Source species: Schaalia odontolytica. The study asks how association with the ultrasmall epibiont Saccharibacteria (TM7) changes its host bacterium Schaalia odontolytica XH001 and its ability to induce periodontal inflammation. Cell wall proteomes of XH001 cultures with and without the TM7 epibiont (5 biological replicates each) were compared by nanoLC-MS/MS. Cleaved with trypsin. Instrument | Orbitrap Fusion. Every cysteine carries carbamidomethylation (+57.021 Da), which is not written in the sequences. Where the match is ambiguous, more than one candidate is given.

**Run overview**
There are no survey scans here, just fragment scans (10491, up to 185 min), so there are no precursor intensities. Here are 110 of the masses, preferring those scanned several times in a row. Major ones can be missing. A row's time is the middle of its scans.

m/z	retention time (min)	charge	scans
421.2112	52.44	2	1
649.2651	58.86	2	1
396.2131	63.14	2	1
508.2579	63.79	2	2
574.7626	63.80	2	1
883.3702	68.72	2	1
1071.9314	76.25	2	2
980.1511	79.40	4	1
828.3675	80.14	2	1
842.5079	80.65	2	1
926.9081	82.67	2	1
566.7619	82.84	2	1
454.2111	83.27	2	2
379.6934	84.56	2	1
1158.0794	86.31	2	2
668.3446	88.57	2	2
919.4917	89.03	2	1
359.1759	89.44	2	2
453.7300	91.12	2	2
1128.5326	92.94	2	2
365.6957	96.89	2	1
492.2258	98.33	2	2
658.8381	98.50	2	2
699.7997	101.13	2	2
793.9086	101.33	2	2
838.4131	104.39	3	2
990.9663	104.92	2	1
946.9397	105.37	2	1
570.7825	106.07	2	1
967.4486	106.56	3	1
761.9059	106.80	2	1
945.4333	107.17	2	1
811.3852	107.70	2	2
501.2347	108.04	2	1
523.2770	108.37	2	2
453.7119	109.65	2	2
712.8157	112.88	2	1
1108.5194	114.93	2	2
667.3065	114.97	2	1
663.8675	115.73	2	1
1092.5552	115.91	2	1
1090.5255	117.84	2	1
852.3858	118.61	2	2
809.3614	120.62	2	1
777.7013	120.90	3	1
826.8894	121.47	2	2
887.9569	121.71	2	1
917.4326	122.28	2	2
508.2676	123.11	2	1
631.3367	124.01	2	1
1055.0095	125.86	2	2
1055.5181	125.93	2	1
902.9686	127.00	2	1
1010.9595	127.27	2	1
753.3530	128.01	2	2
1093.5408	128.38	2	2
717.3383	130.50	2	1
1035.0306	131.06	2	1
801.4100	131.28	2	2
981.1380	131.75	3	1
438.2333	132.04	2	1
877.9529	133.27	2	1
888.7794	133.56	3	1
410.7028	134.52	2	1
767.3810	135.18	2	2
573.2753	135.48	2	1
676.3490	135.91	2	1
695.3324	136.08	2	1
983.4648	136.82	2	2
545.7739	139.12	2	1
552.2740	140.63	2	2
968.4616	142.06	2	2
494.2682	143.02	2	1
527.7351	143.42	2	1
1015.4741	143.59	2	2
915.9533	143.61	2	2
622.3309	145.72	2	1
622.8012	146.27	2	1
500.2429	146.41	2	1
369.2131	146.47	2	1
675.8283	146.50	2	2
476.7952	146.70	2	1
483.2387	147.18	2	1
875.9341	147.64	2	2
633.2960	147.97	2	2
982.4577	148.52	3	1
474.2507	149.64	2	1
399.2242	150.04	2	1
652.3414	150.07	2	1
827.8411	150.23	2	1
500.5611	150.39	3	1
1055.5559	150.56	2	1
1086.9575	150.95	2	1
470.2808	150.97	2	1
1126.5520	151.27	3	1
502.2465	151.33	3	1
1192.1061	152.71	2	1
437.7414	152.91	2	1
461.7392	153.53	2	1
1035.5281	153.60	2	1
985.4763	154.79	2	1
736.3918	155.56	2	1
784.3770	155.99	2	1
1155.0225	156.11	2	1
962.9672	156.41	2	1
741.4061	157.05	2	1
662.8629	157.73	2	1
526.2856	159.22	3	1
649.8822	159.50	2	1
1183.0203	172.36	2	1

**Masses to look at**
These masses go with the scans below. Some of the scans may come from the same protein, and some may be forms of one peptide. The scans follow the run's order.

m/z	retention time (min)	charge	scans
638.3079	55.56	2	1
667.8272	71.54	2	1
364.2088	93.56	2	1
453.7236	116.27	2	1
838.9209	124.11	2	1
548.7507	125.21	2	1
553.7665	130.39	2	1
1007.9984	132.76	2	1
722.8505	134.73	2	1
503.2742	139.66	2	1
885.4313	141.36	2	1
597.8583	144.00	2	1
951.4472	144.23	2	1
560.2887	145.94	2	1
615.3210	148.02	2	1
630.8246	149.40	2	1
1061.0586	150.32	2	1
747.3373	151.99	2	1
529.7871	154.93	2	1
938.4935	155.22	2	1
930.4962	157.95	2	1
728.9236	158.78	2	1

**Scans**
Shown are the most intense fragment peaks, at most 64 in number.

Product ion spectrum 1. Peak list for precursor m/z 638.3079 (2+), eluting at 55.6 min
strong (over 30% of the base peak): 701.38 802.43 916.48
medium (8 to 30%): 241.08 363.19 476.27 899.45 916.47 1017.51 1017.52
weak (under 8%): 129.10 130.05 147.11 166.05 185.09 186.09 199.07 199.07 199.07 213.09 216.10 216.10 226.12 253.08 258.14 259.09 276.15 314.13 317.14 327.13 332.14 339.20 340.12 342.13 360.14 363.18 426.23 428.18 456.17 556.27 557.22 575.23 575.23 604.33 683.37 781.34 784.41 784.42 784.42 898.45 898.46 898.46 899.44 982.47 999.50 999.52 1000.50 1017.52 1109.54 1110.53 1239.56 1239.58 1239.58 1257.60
Interpretation: (+42.01)-SETNTPQLSEK (confident)
Labelled peaks:
mz,ion
147.11,y1+ +K
276.15,y2+ +E
363.19,y3+ +S
476.27,y4+ +L
604.33,y5+ +Q
701.38,y6+ +P
802.43,y7+ +T
916.48,y8+ +N
1017.52,y9+ +T
130.05,b1+ +(+42.01)-S
259.09,b2+ +E
360.14,b3+ +T
575.23,b5+ +NT
129.10,y1-H2O+
258.14,y2-H2O+
683.37,y6-H2O+
784.42,y7-H2O+
898.46,y8-H2O+
899.45,y8-NH3+
999.52,y9-H2O+
1000.50,y9-NH3+
241.08,b2-H2O+
342.13,b3-H2O+
456.17,b4-H2O+
557.22,b5-H2O+
332.14,a3+
216.10,internal TN
226.12,internal PQ
317.14,internal TNT
339.20,internal PQL
426.23,internal PQLS

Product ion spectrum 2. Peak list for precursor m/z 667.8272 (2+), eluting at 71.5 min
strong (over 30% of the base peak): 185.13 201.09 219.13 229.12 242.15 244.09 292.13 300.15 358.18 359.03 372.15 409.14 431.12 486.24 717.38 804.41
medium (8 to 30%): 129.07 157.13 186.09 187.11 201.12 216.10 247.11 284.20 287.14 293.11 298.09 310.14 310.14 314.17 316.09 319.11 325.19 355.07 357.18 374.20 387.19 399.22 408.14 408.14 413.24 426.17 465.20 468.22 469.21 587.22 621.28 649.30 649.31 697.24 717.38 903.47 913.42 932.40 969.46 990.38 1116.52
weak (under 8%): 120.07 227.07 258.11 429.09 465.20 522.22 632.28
Interpretation: ALVEASDGSTGQVT (probable)
Labelled peaks:
mz,ion
120.07,y1+ +T
219.13,y2+ +V
185.13,b2+ +AL
284.20,b3+ +V
413.24,b4+ +E
1116.52,b12+
201.12,y2-H2O+
387.19,y4-NH3+
632.28,y7-NH3+
913.42,b10-H2O+
157.13,a2+

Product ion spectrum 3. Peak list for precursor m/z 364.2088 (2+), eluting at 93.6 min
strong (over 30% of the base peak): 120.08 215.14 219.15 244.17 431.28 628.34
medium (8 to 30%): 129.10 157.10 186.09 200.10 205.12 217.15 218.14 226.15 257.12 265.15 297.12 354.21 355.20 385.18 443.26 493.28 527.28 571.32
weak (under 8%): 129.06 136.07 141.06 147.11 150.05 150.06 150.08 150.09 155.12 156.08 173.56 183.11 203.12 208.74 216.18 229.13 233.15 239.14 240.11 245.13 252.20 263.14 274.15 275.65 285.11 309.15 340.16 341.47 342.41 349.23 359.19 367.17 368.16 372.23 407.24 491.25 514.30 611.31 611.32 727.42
Interpretation: VGGAAQPK (confident)
Labelled peaks:
mz,ion
147.11,y1+ +K
244.17,y2+ +P
372.23,y3+ +Q
443.26,y4+ +A
514.30,y5+ +A
571.32,y6+ +G
628.34,y7+ +G
157.10,b2+ +VG
226.15,y2-H2O+
354.21,y3-H2O+
611.31,y7-NH3+
129.10,a2+
186.09,internal GGA
200.10,internal GAA
257.12,internal GGAA

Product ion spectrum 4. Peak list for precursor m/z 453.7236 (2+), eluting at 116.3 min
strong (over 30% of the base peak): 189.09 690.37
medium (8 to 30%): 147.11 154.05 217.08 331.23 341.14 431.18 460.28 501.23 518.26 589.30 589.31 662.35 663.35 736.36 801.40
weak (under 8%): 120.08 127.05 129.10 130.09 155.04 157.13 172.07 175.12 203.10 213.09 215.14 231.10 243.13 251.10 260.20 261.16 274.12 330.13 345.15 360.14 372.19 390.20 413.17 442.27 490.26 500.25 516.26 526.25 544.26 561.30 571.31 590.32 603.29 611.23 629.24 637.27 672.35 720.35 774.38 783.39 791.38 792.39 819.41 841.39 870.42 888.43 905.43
Interpretation: SETEEALK (confident)
Labelled peaks:
mz,ion
147.11,y1+ +K
260.20,y2+ +L
331.23,y3+ +A
460.28,y4+ +E
690.37,y6+ +TE
819.41,y7+ +E
217.08,b2+ +SE
129.10,y1-H2O+
130.09,y1-NH3+
442.27,y4-H2O+
571.31,y5-H2O+
672.35,y6-H2O+
801.40,y7-H2O+
629.24,b6-H2O+
189.09,a2+
203.10,internal ET-CO
213.09,internal ET-H2O
231.10,internal ET
330.13,internal EEA
360.14,internal ETE
431.18,internal TEEA

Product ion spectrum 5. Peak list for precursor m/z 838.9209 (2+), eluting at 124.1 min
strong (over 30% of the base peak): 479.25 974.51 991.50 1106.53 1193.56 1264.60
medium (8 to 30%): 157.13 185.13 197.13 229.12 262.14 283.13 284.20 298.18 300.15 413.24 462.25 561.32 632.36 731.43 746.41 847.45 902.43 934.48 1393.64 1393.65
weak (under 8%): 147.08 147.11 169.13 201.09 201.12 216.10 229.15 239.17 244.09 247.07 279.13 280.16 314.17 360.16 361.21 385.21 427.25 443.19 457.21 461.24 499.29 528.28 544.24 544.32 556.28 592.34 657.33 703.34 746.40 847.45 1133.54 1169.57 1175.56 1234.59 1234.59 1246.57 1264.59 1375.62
Compared with scan 2, the neutral mass is about 342.19 Da heavier. Recurring here: scan 2's b2+, b3+ and b4+. Moved by the same mass: scan 2's y1+ to 462.25 (y4+ here), y2+ to 561.32 (y5+ here).
Interpretation: ALVEASDGSTGQVTVDK (confident)
Labelled peaks:
mz,ion
147.11,y1+ +K
262.14,y2+ +D
361.21,y3+ +V
462.25,y4+ +T
561.32,y5+ +V
746.41,y7+ +GQ
847.45,y8+ +T
934.48,y9+ +S
991.50,y10+ +G
1106.53,y11+ +D
1193.56,y12+ +S
1264.60,y13+ +A
1393.65,y14+ +E
185.13,b2+ +AL
284.20,b3+ +V
413.24,b4+ +E
1175.56,y12-H2O+
1375.62,y14-H2O+
157.13,a2+
201.09,internal EA
201.12,internal VT
229.12,internal VE
300.15,internal VEA

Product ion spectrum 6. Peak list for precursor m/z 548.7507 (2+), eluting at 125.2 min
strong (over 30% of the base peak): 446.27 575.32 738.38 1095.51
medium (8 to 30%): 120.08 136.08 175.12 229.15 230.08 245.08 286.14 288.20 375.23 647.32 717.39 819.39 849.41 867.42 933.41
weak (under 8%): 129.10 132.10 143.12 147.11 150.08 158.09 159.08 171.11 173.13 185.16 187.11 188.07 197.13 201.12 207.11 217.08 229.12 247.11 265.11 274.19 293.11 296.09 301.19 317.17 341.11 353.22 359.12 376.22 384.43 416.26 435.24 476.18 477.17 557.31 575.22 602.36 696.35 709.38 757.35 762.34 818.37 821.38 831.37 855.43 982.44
Interpretation: GGDEYEATVR (confident)
Labelled peaks:
mz,ion
175.12,y1+ +R
274.19,y2+ +V
375.23,y3+ +T
446.27,y4+ +A
575.32,y5+ +E
738.38,y6+ +Y
867.42,y7+ +E
982.44,y8+ +D
230.08,b3+ +GGD
359.12,b4+ +E
158.09,y1-NH3+
557.31,y5-H2O+
849.41,y7-H2O+
341.11,b4-H2O+
173.13,internal TV-CO
201.12,internal TV
217.08,internal DE-CO
245.08,internal DE
293.11,internal EY
136.08,immonium Y

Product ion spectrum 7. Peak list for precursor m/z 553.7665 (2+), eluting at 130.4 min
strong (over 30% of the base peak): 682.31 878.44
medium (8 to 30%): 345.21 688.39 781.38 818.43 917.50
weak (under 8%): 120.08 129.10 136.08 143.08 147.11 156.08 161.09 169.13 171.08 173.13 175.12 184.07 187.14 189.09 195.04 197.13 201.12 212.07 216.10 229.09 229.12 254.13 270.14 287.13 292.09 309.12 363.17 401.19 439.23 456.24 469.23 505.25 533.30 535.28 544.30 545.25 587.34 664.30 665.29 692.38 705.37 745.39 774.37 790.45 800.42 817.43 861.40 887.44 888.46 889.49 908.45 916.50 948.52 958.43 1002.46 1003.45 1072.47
Interpretation: NNPVQDYTR (confident)
Labelled peaks:
mz,ion
175.12,y1+ +R
439.23,y3+ +YT
682.31,y5+ +QD
781.38,y6+ +V
878.44,y7+ +P
229.09,b2+ +NN
664.30,y5-H2O+
665.29,y5-NH3+
861.40,y7-NH3+
212.07,b2-NH3+
309.12,b3-NH3+
545.25,parent-NH3++
169.13,internal PV-CO
197.13,internal PV
136.08,immonium Y

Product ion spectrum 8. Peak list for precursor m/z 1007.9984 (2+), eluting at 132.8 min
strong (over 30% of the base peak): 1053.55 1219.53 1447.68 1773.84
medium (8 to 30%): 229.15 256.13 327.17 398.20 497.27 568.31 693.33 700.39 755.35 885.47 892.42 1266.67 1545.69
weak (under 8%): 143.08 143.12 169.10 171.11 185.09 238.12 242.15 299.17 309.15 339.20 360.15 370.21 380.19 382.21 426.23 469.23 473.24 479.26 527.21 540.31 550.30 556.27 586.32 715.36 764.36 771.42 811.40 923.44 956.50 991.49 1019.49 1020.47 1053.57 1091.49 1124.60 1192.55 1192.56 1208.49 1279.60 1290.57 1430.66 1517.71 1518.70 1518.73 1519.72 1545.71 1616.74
Interpretation: AVAPSAAPASSNVHPDDAQPL (confident)
Labelled peaks:
mz,ion
229.15,y2+ +PL
755.35,y7+
892.42,y8+ +H
991.49,y9+ +V
1192.56,y11+ +SN
1279.60,y12+ +S
1447.68,y14+ +PA
1518.70,y15+ +A
1773.84,y18+ +PSA
171.11,b2+ +AV
242.15,b3+ +A
339.20,b4+ +P
426.23,b5+ +S
497.27,b6+ +A
568.31,b7+ +A
1430.66,y14-NH3+
479.26,b6-H2O+
550.30,b7-H2O+
143.12,a2+
540.31,a7+
143.08,internal AA
169.10,internal AP
185.09,internal PS
238.12,internal APS-H2O
256.13,internal APS
327.17,internal APSA
360.15,internal ASSN
527.21,internal PDDAQ
556.27,internal PASSNV

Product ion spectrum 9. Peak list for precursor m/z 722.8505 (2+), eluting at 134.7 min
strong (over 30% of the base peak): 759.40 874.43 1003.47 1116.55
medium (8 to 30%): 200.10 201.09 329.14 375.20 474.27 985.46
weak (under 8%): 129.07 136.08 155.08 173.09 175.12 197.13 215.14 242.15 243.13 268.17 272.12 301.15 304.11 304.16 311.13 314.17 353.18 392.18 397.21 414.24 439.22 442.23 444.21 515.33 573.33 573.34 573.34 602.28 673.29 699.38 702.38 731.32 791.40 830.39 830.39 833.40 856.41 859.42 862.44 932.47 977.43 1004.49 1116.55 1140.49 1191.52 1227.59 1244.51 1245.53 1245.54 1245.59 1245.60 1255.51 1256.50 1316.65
Interpretation: GAAELEDGEVVAER (confident)
Labelled peaks:
mz,ion
175.12,y1+ +R
304.16,y2+ +E
375.20,y3+ +A
474.27,y4+ +V
573.33,y5+ +V
702.38,y6+ +E
759.40,y7+ +G
874.43,y8+ +D
1003.47,y9+ +E
1116.55,y10+ +L
1245.60,y11+ +E
129.07,b2+ +GA
200.10,b3+ +A
329.14,b4+ +E
442.23,b5+ +L
856.41,y8-H2O+
985.46,y9-H2O+
1227.59,y11-H2O+
311.13,b4-H2O+
301.15,a4+
414.24,a5+
173.09,internal AE-CO
201.09,internal AE
215.14,internal EL-CO
243.13,internal EL
272.12,internal AAE
314.17,internal AEL

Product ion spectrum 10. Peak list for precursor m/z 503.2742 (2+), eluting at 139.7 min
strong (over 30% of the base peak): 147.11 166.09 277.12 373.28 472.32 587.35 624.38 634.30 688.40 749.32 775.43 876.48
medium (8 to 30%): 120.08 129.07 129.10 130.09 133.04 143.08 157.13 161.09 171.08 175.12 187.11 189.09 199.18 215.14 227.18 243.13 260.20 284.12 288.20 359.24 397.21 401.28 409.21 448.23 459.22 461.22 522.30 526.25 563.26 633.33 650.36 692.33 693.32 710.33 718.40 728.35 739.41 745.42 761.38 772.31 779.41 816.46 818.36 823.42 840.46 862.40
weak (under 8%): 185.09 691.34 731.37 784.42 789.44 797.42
Interpretation: GATSTDAIIR selected as M+1 (confident)
Labelled peaks:
mz,ion
175.12,y1+ +R
288.20,y2+ +I
401.28,y3+ +I
472.32,y4+ +A
587.35,y5+ +D
688.40,y6+ +T
775.43,y7+ +S
876.48,y8+ +T
129.07,b2+ +GA

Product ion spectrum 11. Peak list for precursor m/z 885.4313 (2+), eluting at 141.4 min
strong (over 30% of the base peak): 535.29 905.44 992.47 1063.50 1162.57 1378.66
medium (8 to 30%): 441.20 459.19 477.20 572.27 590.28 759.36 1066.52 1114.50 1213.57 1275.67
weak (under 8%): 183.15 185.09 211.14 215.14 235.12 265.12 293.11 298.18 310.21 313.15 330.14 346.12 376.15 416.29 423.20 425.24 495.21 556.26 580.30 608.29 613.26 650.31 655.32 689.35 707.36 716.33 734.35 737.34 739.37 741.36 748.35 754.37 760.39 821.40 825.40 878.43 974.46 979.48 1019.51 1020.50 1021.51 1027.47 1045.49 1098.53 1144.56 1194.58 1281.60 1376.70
Interpretation: EYTTIVASPASDPAGYK (confident)
Labelled peaks:
mz,ion
535.29,y5+
650.31,y6+ +D
737.34,y7+ +S
905.44,y9+ +PA
992.47,y10+ +S
1063.50,y11+ +A
1162.57,y12+ +V
1275.67,y13+ +I
1376.70,y14+ +T
293.11,b2+ +EY
495.21,b4+ +TT
608.29,b5+ +I
707.36,b6+ +V
974.46,y10-H2O+
1045.49,y11-H2O+
1144.56,y12-H2O+
376.15,b3-H2O+
477.20,b4-H2O+
590.28,b5-H2O+
689.35,b6-H2O+
760.39,b7-H2O+
265.12,a2+
185.09,internal SP
215.14,internal TI

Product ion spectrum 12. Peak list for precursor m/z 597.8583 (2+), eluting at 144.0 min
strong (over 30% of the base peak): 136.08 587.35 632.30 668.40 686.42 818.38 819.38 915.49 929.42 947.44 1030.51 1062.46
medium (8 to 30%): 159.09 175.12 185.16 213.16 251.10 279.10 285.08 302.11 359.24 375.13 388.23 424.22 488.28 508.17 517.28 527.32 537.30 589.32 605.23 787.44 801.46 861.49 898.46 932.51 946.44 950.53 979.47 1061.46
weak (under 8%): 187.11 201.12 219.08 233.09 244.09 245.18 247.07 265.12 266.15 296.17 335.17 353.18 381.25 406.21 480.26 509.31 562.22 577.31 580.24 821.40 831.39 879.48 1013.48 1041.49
Interpretation: LVSVQPPASALL (likely)
Labelled peaks:
mz,ion
245.18,y2+ +LL
668.40,y7+
213.16,b2+ +LV
527.32,b5+ +SVQ
879.48,b9+
950.53,b10+ +A
381.25,b4-H2O+
509.31,b5-H2O+
861.49,b9-H2O+
932.51,b10-H2O+
185.16,a2+

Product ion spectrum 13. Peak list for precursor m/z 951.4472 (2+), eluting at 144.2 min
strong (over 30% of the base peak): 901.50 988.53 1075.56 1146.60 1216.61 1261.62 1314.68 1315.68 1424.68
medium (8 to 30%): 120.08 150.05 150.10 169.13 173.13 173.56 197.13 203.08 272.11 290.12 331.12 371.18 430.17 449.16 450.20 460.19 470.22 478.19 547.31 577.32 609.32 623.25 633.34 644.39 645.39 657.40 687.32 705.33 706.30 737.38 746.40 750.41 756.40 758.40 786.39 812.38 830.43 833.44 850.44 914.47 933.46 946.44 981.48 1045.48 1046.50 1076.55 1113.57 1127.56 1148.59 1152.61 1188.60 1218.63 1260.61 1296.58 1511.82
Interpretation: TGGDFYDASSPSAVDSVVK (probable)
Labelled peaks:
mz,ion
547.31,y5+
901.50,y9+
988.53,y10+ +S
1075.56,y11+ +S
1146.60,y12+ +A
1261.62,y13+ +D
1424.68,y14+ +Y
786.39,y15++ +F
331.12,b4+
478.19,b5+ +F
623.25,b6-H2O+
450.20,a5+
120.08,immonium F

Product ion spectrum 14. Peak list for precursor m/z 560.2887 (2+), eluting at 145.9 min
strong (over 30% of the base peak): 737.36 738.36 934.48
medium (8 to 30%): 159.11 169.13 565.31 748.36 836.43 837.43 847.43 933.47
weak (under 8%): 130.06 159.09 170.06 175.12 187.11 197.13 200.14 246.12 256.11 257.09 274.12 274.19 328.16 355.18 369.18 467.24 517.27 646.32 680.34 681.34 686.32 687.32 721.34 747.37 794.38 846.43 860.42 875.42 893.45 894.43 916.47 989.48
Interpretation: SVPVGDGYLGR (probable)
Labelled peaks:
mz,ion
175.12,y1+ +R
565.31,y5+
680.34,y6+ +D
737.36,y7+ +G
836.43,y8+ +V
933.47,y9+ +P
467.24,y9++
187.11,b2+ +SV
159.11,a2+
369.18,internal PVGD

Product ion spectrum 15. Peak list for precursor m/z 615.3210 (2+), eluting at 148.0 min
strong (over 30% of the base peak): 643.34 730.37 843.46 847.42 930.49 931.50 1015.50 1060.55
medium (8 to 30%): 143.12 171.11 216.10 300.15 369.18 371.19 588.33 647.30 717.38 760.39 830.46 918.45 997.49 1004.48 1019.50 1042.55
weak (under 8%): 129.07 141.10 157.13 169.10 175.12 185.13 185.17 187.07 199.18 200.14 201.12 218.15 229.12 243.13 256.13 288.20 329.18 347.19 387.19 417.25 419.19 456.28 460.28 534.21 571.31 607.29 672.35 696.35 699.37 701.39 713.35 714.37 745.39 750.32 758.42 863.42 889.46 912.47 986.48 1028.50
Interpretation: ADLSISPEEIR (confident)
Labelled peaks:
mz,ion
175.12,y1+ +R
288.20,y2+ +I
417.25,y3+ +E
643.34,y5+ +PE
730.37,y6+ +S
843.46,y7+ +I
930.49,y8+ +S
187.07,b2+ +AD
300.15,b3+ +L
387.19,b4+ +S
713.35,y6-NH3+
912.47,y8-H2O+
369.18,b4-H2O+

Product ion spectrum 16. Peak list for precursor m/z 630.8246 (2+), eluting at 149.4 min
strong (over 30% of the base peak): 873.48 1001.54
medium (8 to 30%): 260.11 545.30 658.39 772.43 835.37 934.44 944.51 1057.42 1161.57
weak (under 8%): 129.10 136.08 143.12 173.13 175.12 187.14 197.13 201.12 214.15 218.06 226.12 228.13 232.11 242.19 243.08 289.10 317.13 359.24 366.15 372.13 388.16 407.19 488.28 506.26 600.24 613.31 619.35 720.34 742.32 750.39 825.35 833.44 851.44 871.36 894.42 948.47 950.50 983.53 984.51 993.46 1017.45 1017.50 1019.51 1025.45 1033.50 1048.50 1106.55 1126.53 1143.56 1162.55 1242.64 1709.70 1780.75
Interpretation: QIADDVIVMEK (probable)
Labelled peaks:
mz,ion
407.19,y3+ +MEK
506.26,y4+ +V
619.35,y5+ +I
833.44,y7+ +DV
948.47,y8+ +D
1019.51,y9+ +A
129.10,y1-H2O+
214.15,a2+

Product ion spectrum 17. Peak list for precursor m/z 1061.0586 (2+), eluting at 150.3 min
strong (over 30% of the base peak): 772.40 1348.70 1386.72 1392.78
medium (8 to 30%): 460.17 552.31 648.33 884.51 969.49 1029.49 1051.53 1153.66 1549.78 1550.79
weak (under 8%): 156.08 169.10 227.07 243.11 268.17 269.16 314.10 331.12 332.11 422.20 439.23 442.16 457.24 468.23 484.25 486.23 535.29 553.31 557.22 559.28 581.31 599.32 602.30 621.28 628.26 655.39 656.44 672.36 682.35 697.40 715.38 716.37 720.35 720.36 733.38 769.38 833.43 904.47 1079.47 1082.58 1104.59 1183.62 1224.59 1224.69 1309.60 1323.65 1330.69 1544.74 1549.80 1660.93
Interpretation: GANLTIYPGQTVAIVGESGSGK selected as M+2 (probable)
Labelled peaks:
mz,ion
621.28,y7+
720.35,y8+ +V
833.43,y9+ +I
904.47,y10+ +A
1104.59,y12+ +TV
1386.72,y15+ +PGQ
1549.78,y16+ +Y
243.11,b3+ +GAN
457.24,b5+ +LT
733.38,b7+ +IY
439.23,b5-H2O+
552.31,b6-H2O+
715.38,b7-H2O+
1051.53,parent-NH3++
331.12,internal GESG
1550.79,y16+ isotope

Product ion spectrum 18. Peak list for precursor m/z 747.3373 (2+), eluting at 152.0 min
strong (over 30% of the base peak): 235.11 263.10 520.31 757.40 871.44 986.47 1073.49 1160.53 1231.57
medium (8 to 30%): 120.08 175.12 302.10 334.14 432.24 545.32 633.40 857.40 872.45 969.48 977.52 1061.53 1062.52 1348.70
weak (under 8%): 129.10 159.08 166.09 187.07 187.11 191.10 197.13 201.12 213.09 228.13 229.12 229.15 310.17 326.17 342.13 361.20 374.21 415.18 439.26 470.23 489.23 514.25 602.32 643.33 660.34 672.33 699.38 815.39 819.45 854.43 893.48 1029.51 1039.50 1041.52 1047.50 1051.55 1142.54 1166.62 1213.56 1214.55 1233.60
Interpretation: DFASSDNPDIAWR (confident)
Labelled peaks:
mz,ion
175.12,y1+ +R
361.20,y2+ +W
432.24,y3+ +A
545.32,y4+ +I
660.34,y5+ +D
757.40,y6+ +P
871.44,y7+ +N
986.47,y8+ +D
1073.49,y9+ +S
1160.53,y10+ +S
1231.57,y11+ +A
263.10,b2+ +DF
334.14,b3+ +A
1213.56,y11-H2O+
1214.55,y11-NH3+
235.11,a2+
159.08,internal AS
201.12,internal DI-CO
213.09,internal PD
229.12,internal DI
326.17,internal PDI

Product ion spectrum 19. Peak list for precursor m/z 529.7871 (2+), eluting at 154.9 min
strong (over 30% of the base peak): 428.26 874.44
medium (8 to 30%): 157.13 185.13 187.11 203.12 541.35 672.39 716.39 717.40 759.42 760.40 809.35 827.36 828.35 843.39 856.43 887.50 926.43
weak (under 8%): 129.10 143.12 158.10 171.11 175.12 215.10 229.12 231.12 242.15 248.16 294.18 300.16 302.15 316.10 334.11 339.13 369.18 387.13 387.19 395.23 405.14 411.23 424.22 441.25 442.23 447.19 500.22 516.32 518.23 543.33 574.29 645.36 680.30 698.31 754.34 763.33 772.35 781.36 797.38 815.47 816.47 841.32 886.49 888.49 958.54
Interpretation: AIDSMIPVGR (confident)
Labelled peaks:
mz,ion
175.12,y1+ +R
428.26,y4+ +PVG
541.35,y5+ +I
672.39,y6+ +M
759.42,y7+ +S
874.44,y8+ +D
185.13,b2+ +AI
300.16,b3+ +D
387.19,b4+ +S
518.23,b5+ +M
411.23,y4-NH3+
856.43,y8-H2O+
369.18,b4-H2O+
500.22,b5-H2O+
157.13,a2+
229.12,internal ID
316.10,internal DSM-H2O
334.11,internal DSM
447.19,internal IDSM

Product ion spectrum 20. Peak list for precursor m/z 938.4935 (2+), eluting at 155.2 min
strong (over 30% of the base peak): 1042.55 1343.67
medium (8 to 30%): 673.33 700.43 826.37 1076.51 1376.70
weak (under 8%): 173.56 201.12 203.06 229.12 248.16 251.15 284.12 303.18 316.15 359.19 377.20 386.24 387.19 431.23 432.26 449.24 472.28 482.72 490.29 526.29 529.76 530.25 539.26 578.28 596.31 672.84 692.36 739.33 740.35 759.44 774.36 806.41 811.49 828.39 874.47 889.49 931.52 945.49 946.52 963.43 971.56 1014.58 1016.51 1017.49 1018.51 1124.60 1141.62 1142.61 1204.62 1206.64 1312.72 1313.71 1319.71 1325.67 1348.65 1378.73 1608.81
Interpretation: LSDALGGGSM(+15.99)TGLPIIETK (probable)
Labelled peaks:
mz,ion
248.16,y2+ +TK
377.20,y3+ +E
490.29,y4+ +I
700.43,y6+ +PI
971.56,y9+ +TGL
1376.70,y14+
201.12,b2+ +LS
316.15,b3+ +D
387.19,b4+ +A
359.19,y3-H2O+
472.28,y4-H2O+
596.31,b7-H2O+

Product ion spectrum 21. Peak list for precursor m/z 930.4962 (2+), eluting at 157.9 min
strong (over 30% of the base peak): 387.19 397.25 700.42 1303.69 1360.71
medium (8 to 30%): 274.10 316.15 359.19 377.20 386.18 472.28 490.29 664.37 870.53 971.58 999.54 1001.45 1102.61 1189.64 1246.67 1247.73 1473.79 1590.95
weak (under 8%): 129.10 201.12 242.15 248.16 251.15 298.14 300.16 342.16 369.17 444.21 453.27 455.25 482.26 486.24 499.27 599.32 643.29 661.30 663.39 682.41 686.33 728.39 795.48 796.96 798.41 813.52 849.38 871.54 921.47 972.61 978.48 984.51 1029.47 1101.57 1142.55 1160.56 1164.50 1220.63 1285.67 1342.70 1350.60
Relative to scan 20, this peptide measures about 15.99 Da lighter. The peaks in common include that scan's b2+, b3+, b4+, y2+, y3+, y4+, y6+ and y9+. Moved by the same mass: scan 20's y14+ to 1360.71.
Interpretation: LSDALGGGSMTGLPIIETK (confident)
Labelled peaks:
mz,ion
248.16,y2+ +TK
377.20,y3+ +E
490.29,y4+ +I
700.42,y6+ +PI
870.53,y8+ +GL
971.58,y9+ +T
1102.61,y10+ +M
1246.67,y12+ +GS
1303.69,y13+ +G
1360.71,y14+ +G
1473.79,y15+ +L
201.12,b2+ +LS
316.15,b3+ +D
387.19,b4+ +A
1160.56,b13+
129.10,y1-H2O+
359.19,y3-H2O+
472.28,y4-H2O+
682.41,y6-H2O+
1342.70,y14-H2O+
728.39,y15-H2O++
298.14,b3-H2O+
369.17,b4-H2O+
482.26,b5-H2O+
1029.47,b12-H2O+
1142.55,b13-H2O+
242.15,internal ALG
274.10,internal SDA
300.16,internal DAL
453.27,internal PIIE

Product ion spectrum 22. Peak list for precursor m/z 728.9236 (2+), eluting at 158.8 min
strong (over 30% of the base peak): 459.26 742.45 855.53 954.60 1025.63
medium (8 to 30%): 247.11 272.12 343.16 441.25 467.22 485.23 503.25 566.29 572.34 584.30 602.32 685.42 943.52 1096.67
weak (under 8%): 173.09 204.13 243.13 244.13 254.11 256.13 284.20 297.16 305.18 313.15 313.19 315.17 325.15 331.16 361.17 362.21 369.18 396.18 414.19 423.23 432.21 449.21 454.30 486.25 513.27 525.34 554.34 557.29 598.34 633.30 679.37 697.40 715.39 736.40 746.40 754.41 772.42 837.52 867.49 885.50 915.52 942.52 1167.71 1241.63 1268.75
Interpretation: STTAAAVIGLLPGTGK (confident)
Labelled peaks:
mz,ion
204.13,y2+ +GK
305.18,y3+ +T
362.21,y4+ +G
459.26,y5+ +P
572.34,y6+ +L
685.42,y7+ +L
742.45,y8+ +G
855.53,y9+ +I
954.60,y10+ +V
1025.63,y11+ +A
1096.67,y12+ +A
1167.71,y13+ +A
1268.75,y14+ +T
361.17,b4+
432.21,b5+ +A
503.25,b6+ +A
602.32,b7+ +V
715.39,b8+ +I
772.42,b9+ +G
885.50,b10+ +L
441.25,y5-H2O+
837.52,y9-H2O+
272.12,b3-H2O+
343.16,b4-H2O+
485.23,b6-H2O+
584.30,b7-H2O+
754.41,b9-H2O+
867.49,b10-H2O+
173.09,internal TA
244.13,internal TAA
256.13,internal PGT
284.20,internal AVI
313.15,internal PGTG
313.19,internal AAAV
315.17,internal TAAA

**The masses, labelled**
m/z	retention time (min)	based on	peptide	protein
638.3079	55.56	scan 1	(+42.01)-SETNTPQLSEK	ABC transporter ATP-binding protein (A0A0V8RZG1)
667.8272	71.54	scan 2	ALVEASDGSTGQVT	purK
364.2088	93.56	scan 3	VGGAAQPK	atpA
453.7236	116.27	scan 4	SETEEALK	atpA
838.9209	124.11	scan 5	ALVEASDGSTGQVTVDK	purK
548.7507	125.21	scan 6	GGDEYEATVR	pepN
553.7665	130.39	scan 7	NNPVQDYTR	ABC transporter ATP-binding protein (A0A0V8RZG1)
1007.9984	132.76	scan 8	AVAPSAAPASSNVHPDDAQPL	ABC transporter ATP-binding protein (A0A0V8RZG1)
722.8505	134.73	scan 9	GAAELEDGEVVAER	atpA
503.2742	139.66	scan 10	GATSTDAIIR selected as M+1	ABC transporter ATP-binding protein (A0A0V8RZG1)
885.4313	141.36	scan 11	EYTTIVASPASDPAGYK	atpA
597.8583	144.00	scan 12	LVSVQPPASALL (uncertain)	purK, if the peptide is right
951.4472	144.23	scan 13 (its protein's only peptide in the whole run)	TGGDFYDASSPSAVDSVVK	VWFA domain-containing protein (A0A0V8RYG6) (rests on one peptide)
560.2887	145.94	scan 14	SVPVGDGYLGR	atpA
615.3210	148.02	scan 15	ADLSISPEEIR	atpA
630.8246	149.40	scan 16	QIADDVIVMEK	ABC transporter ATP-binding protein (A0A0V8RZG1)
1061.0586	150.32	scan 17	GANLTIYPGQTVAIVGESGSGK selected as M+2	ABC transporter ATP-binding protein (A0A0V8RZG1)
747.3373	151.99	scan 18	DFASSDNPDIAWR	pepN
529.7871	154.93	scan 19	AIDSMIPVGR	atpA
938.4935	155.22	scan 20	LSDALGGGSM(+15.99)TGLPIIETK	atpA
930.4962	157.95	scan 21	LSDALGGGSMTGLPIIETK	atpA
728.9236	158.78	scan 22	STTAAAVIGLLPGTGK	ABC transporter ATP-binding protein (A0A0V8RZG1)

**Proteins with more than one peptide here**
- Scans 1, 7, 8, 10, 16, 17 and 22: 7 peptides of ABC transporter ATP-binding protein (APY09_03485, A0A0V8RZG1). These scans cover residues 2-12, 21-41, 63-100, 324-333, 590-600 and 614-622 of its 637 residues.
- Scans 2 and 5: 2 peptides of N5-carboxyaminoimidazole ribonucleotide synthase (purK, A0A0V8S013). These scans cover residues 32-48 of its 384 residues. Scan 12 may belong here too.
- Scans 3, 4, 9, 11, 14, 15, 19, 20 and 21: 8 peptides of ATP synthase subunit alpha (atpA, A0A0V8RT28). These scans cover residues 2-12, 100-110, 157-166, 232-248, 317-335, 379-386, 495-502 and 518-531 of its 545 residues.
- Scans 6 and 18: 2 peptides of Aminopeptidase N (pepN, A0A857A6L7). These scans cover residues 672-694 of its 859 residues.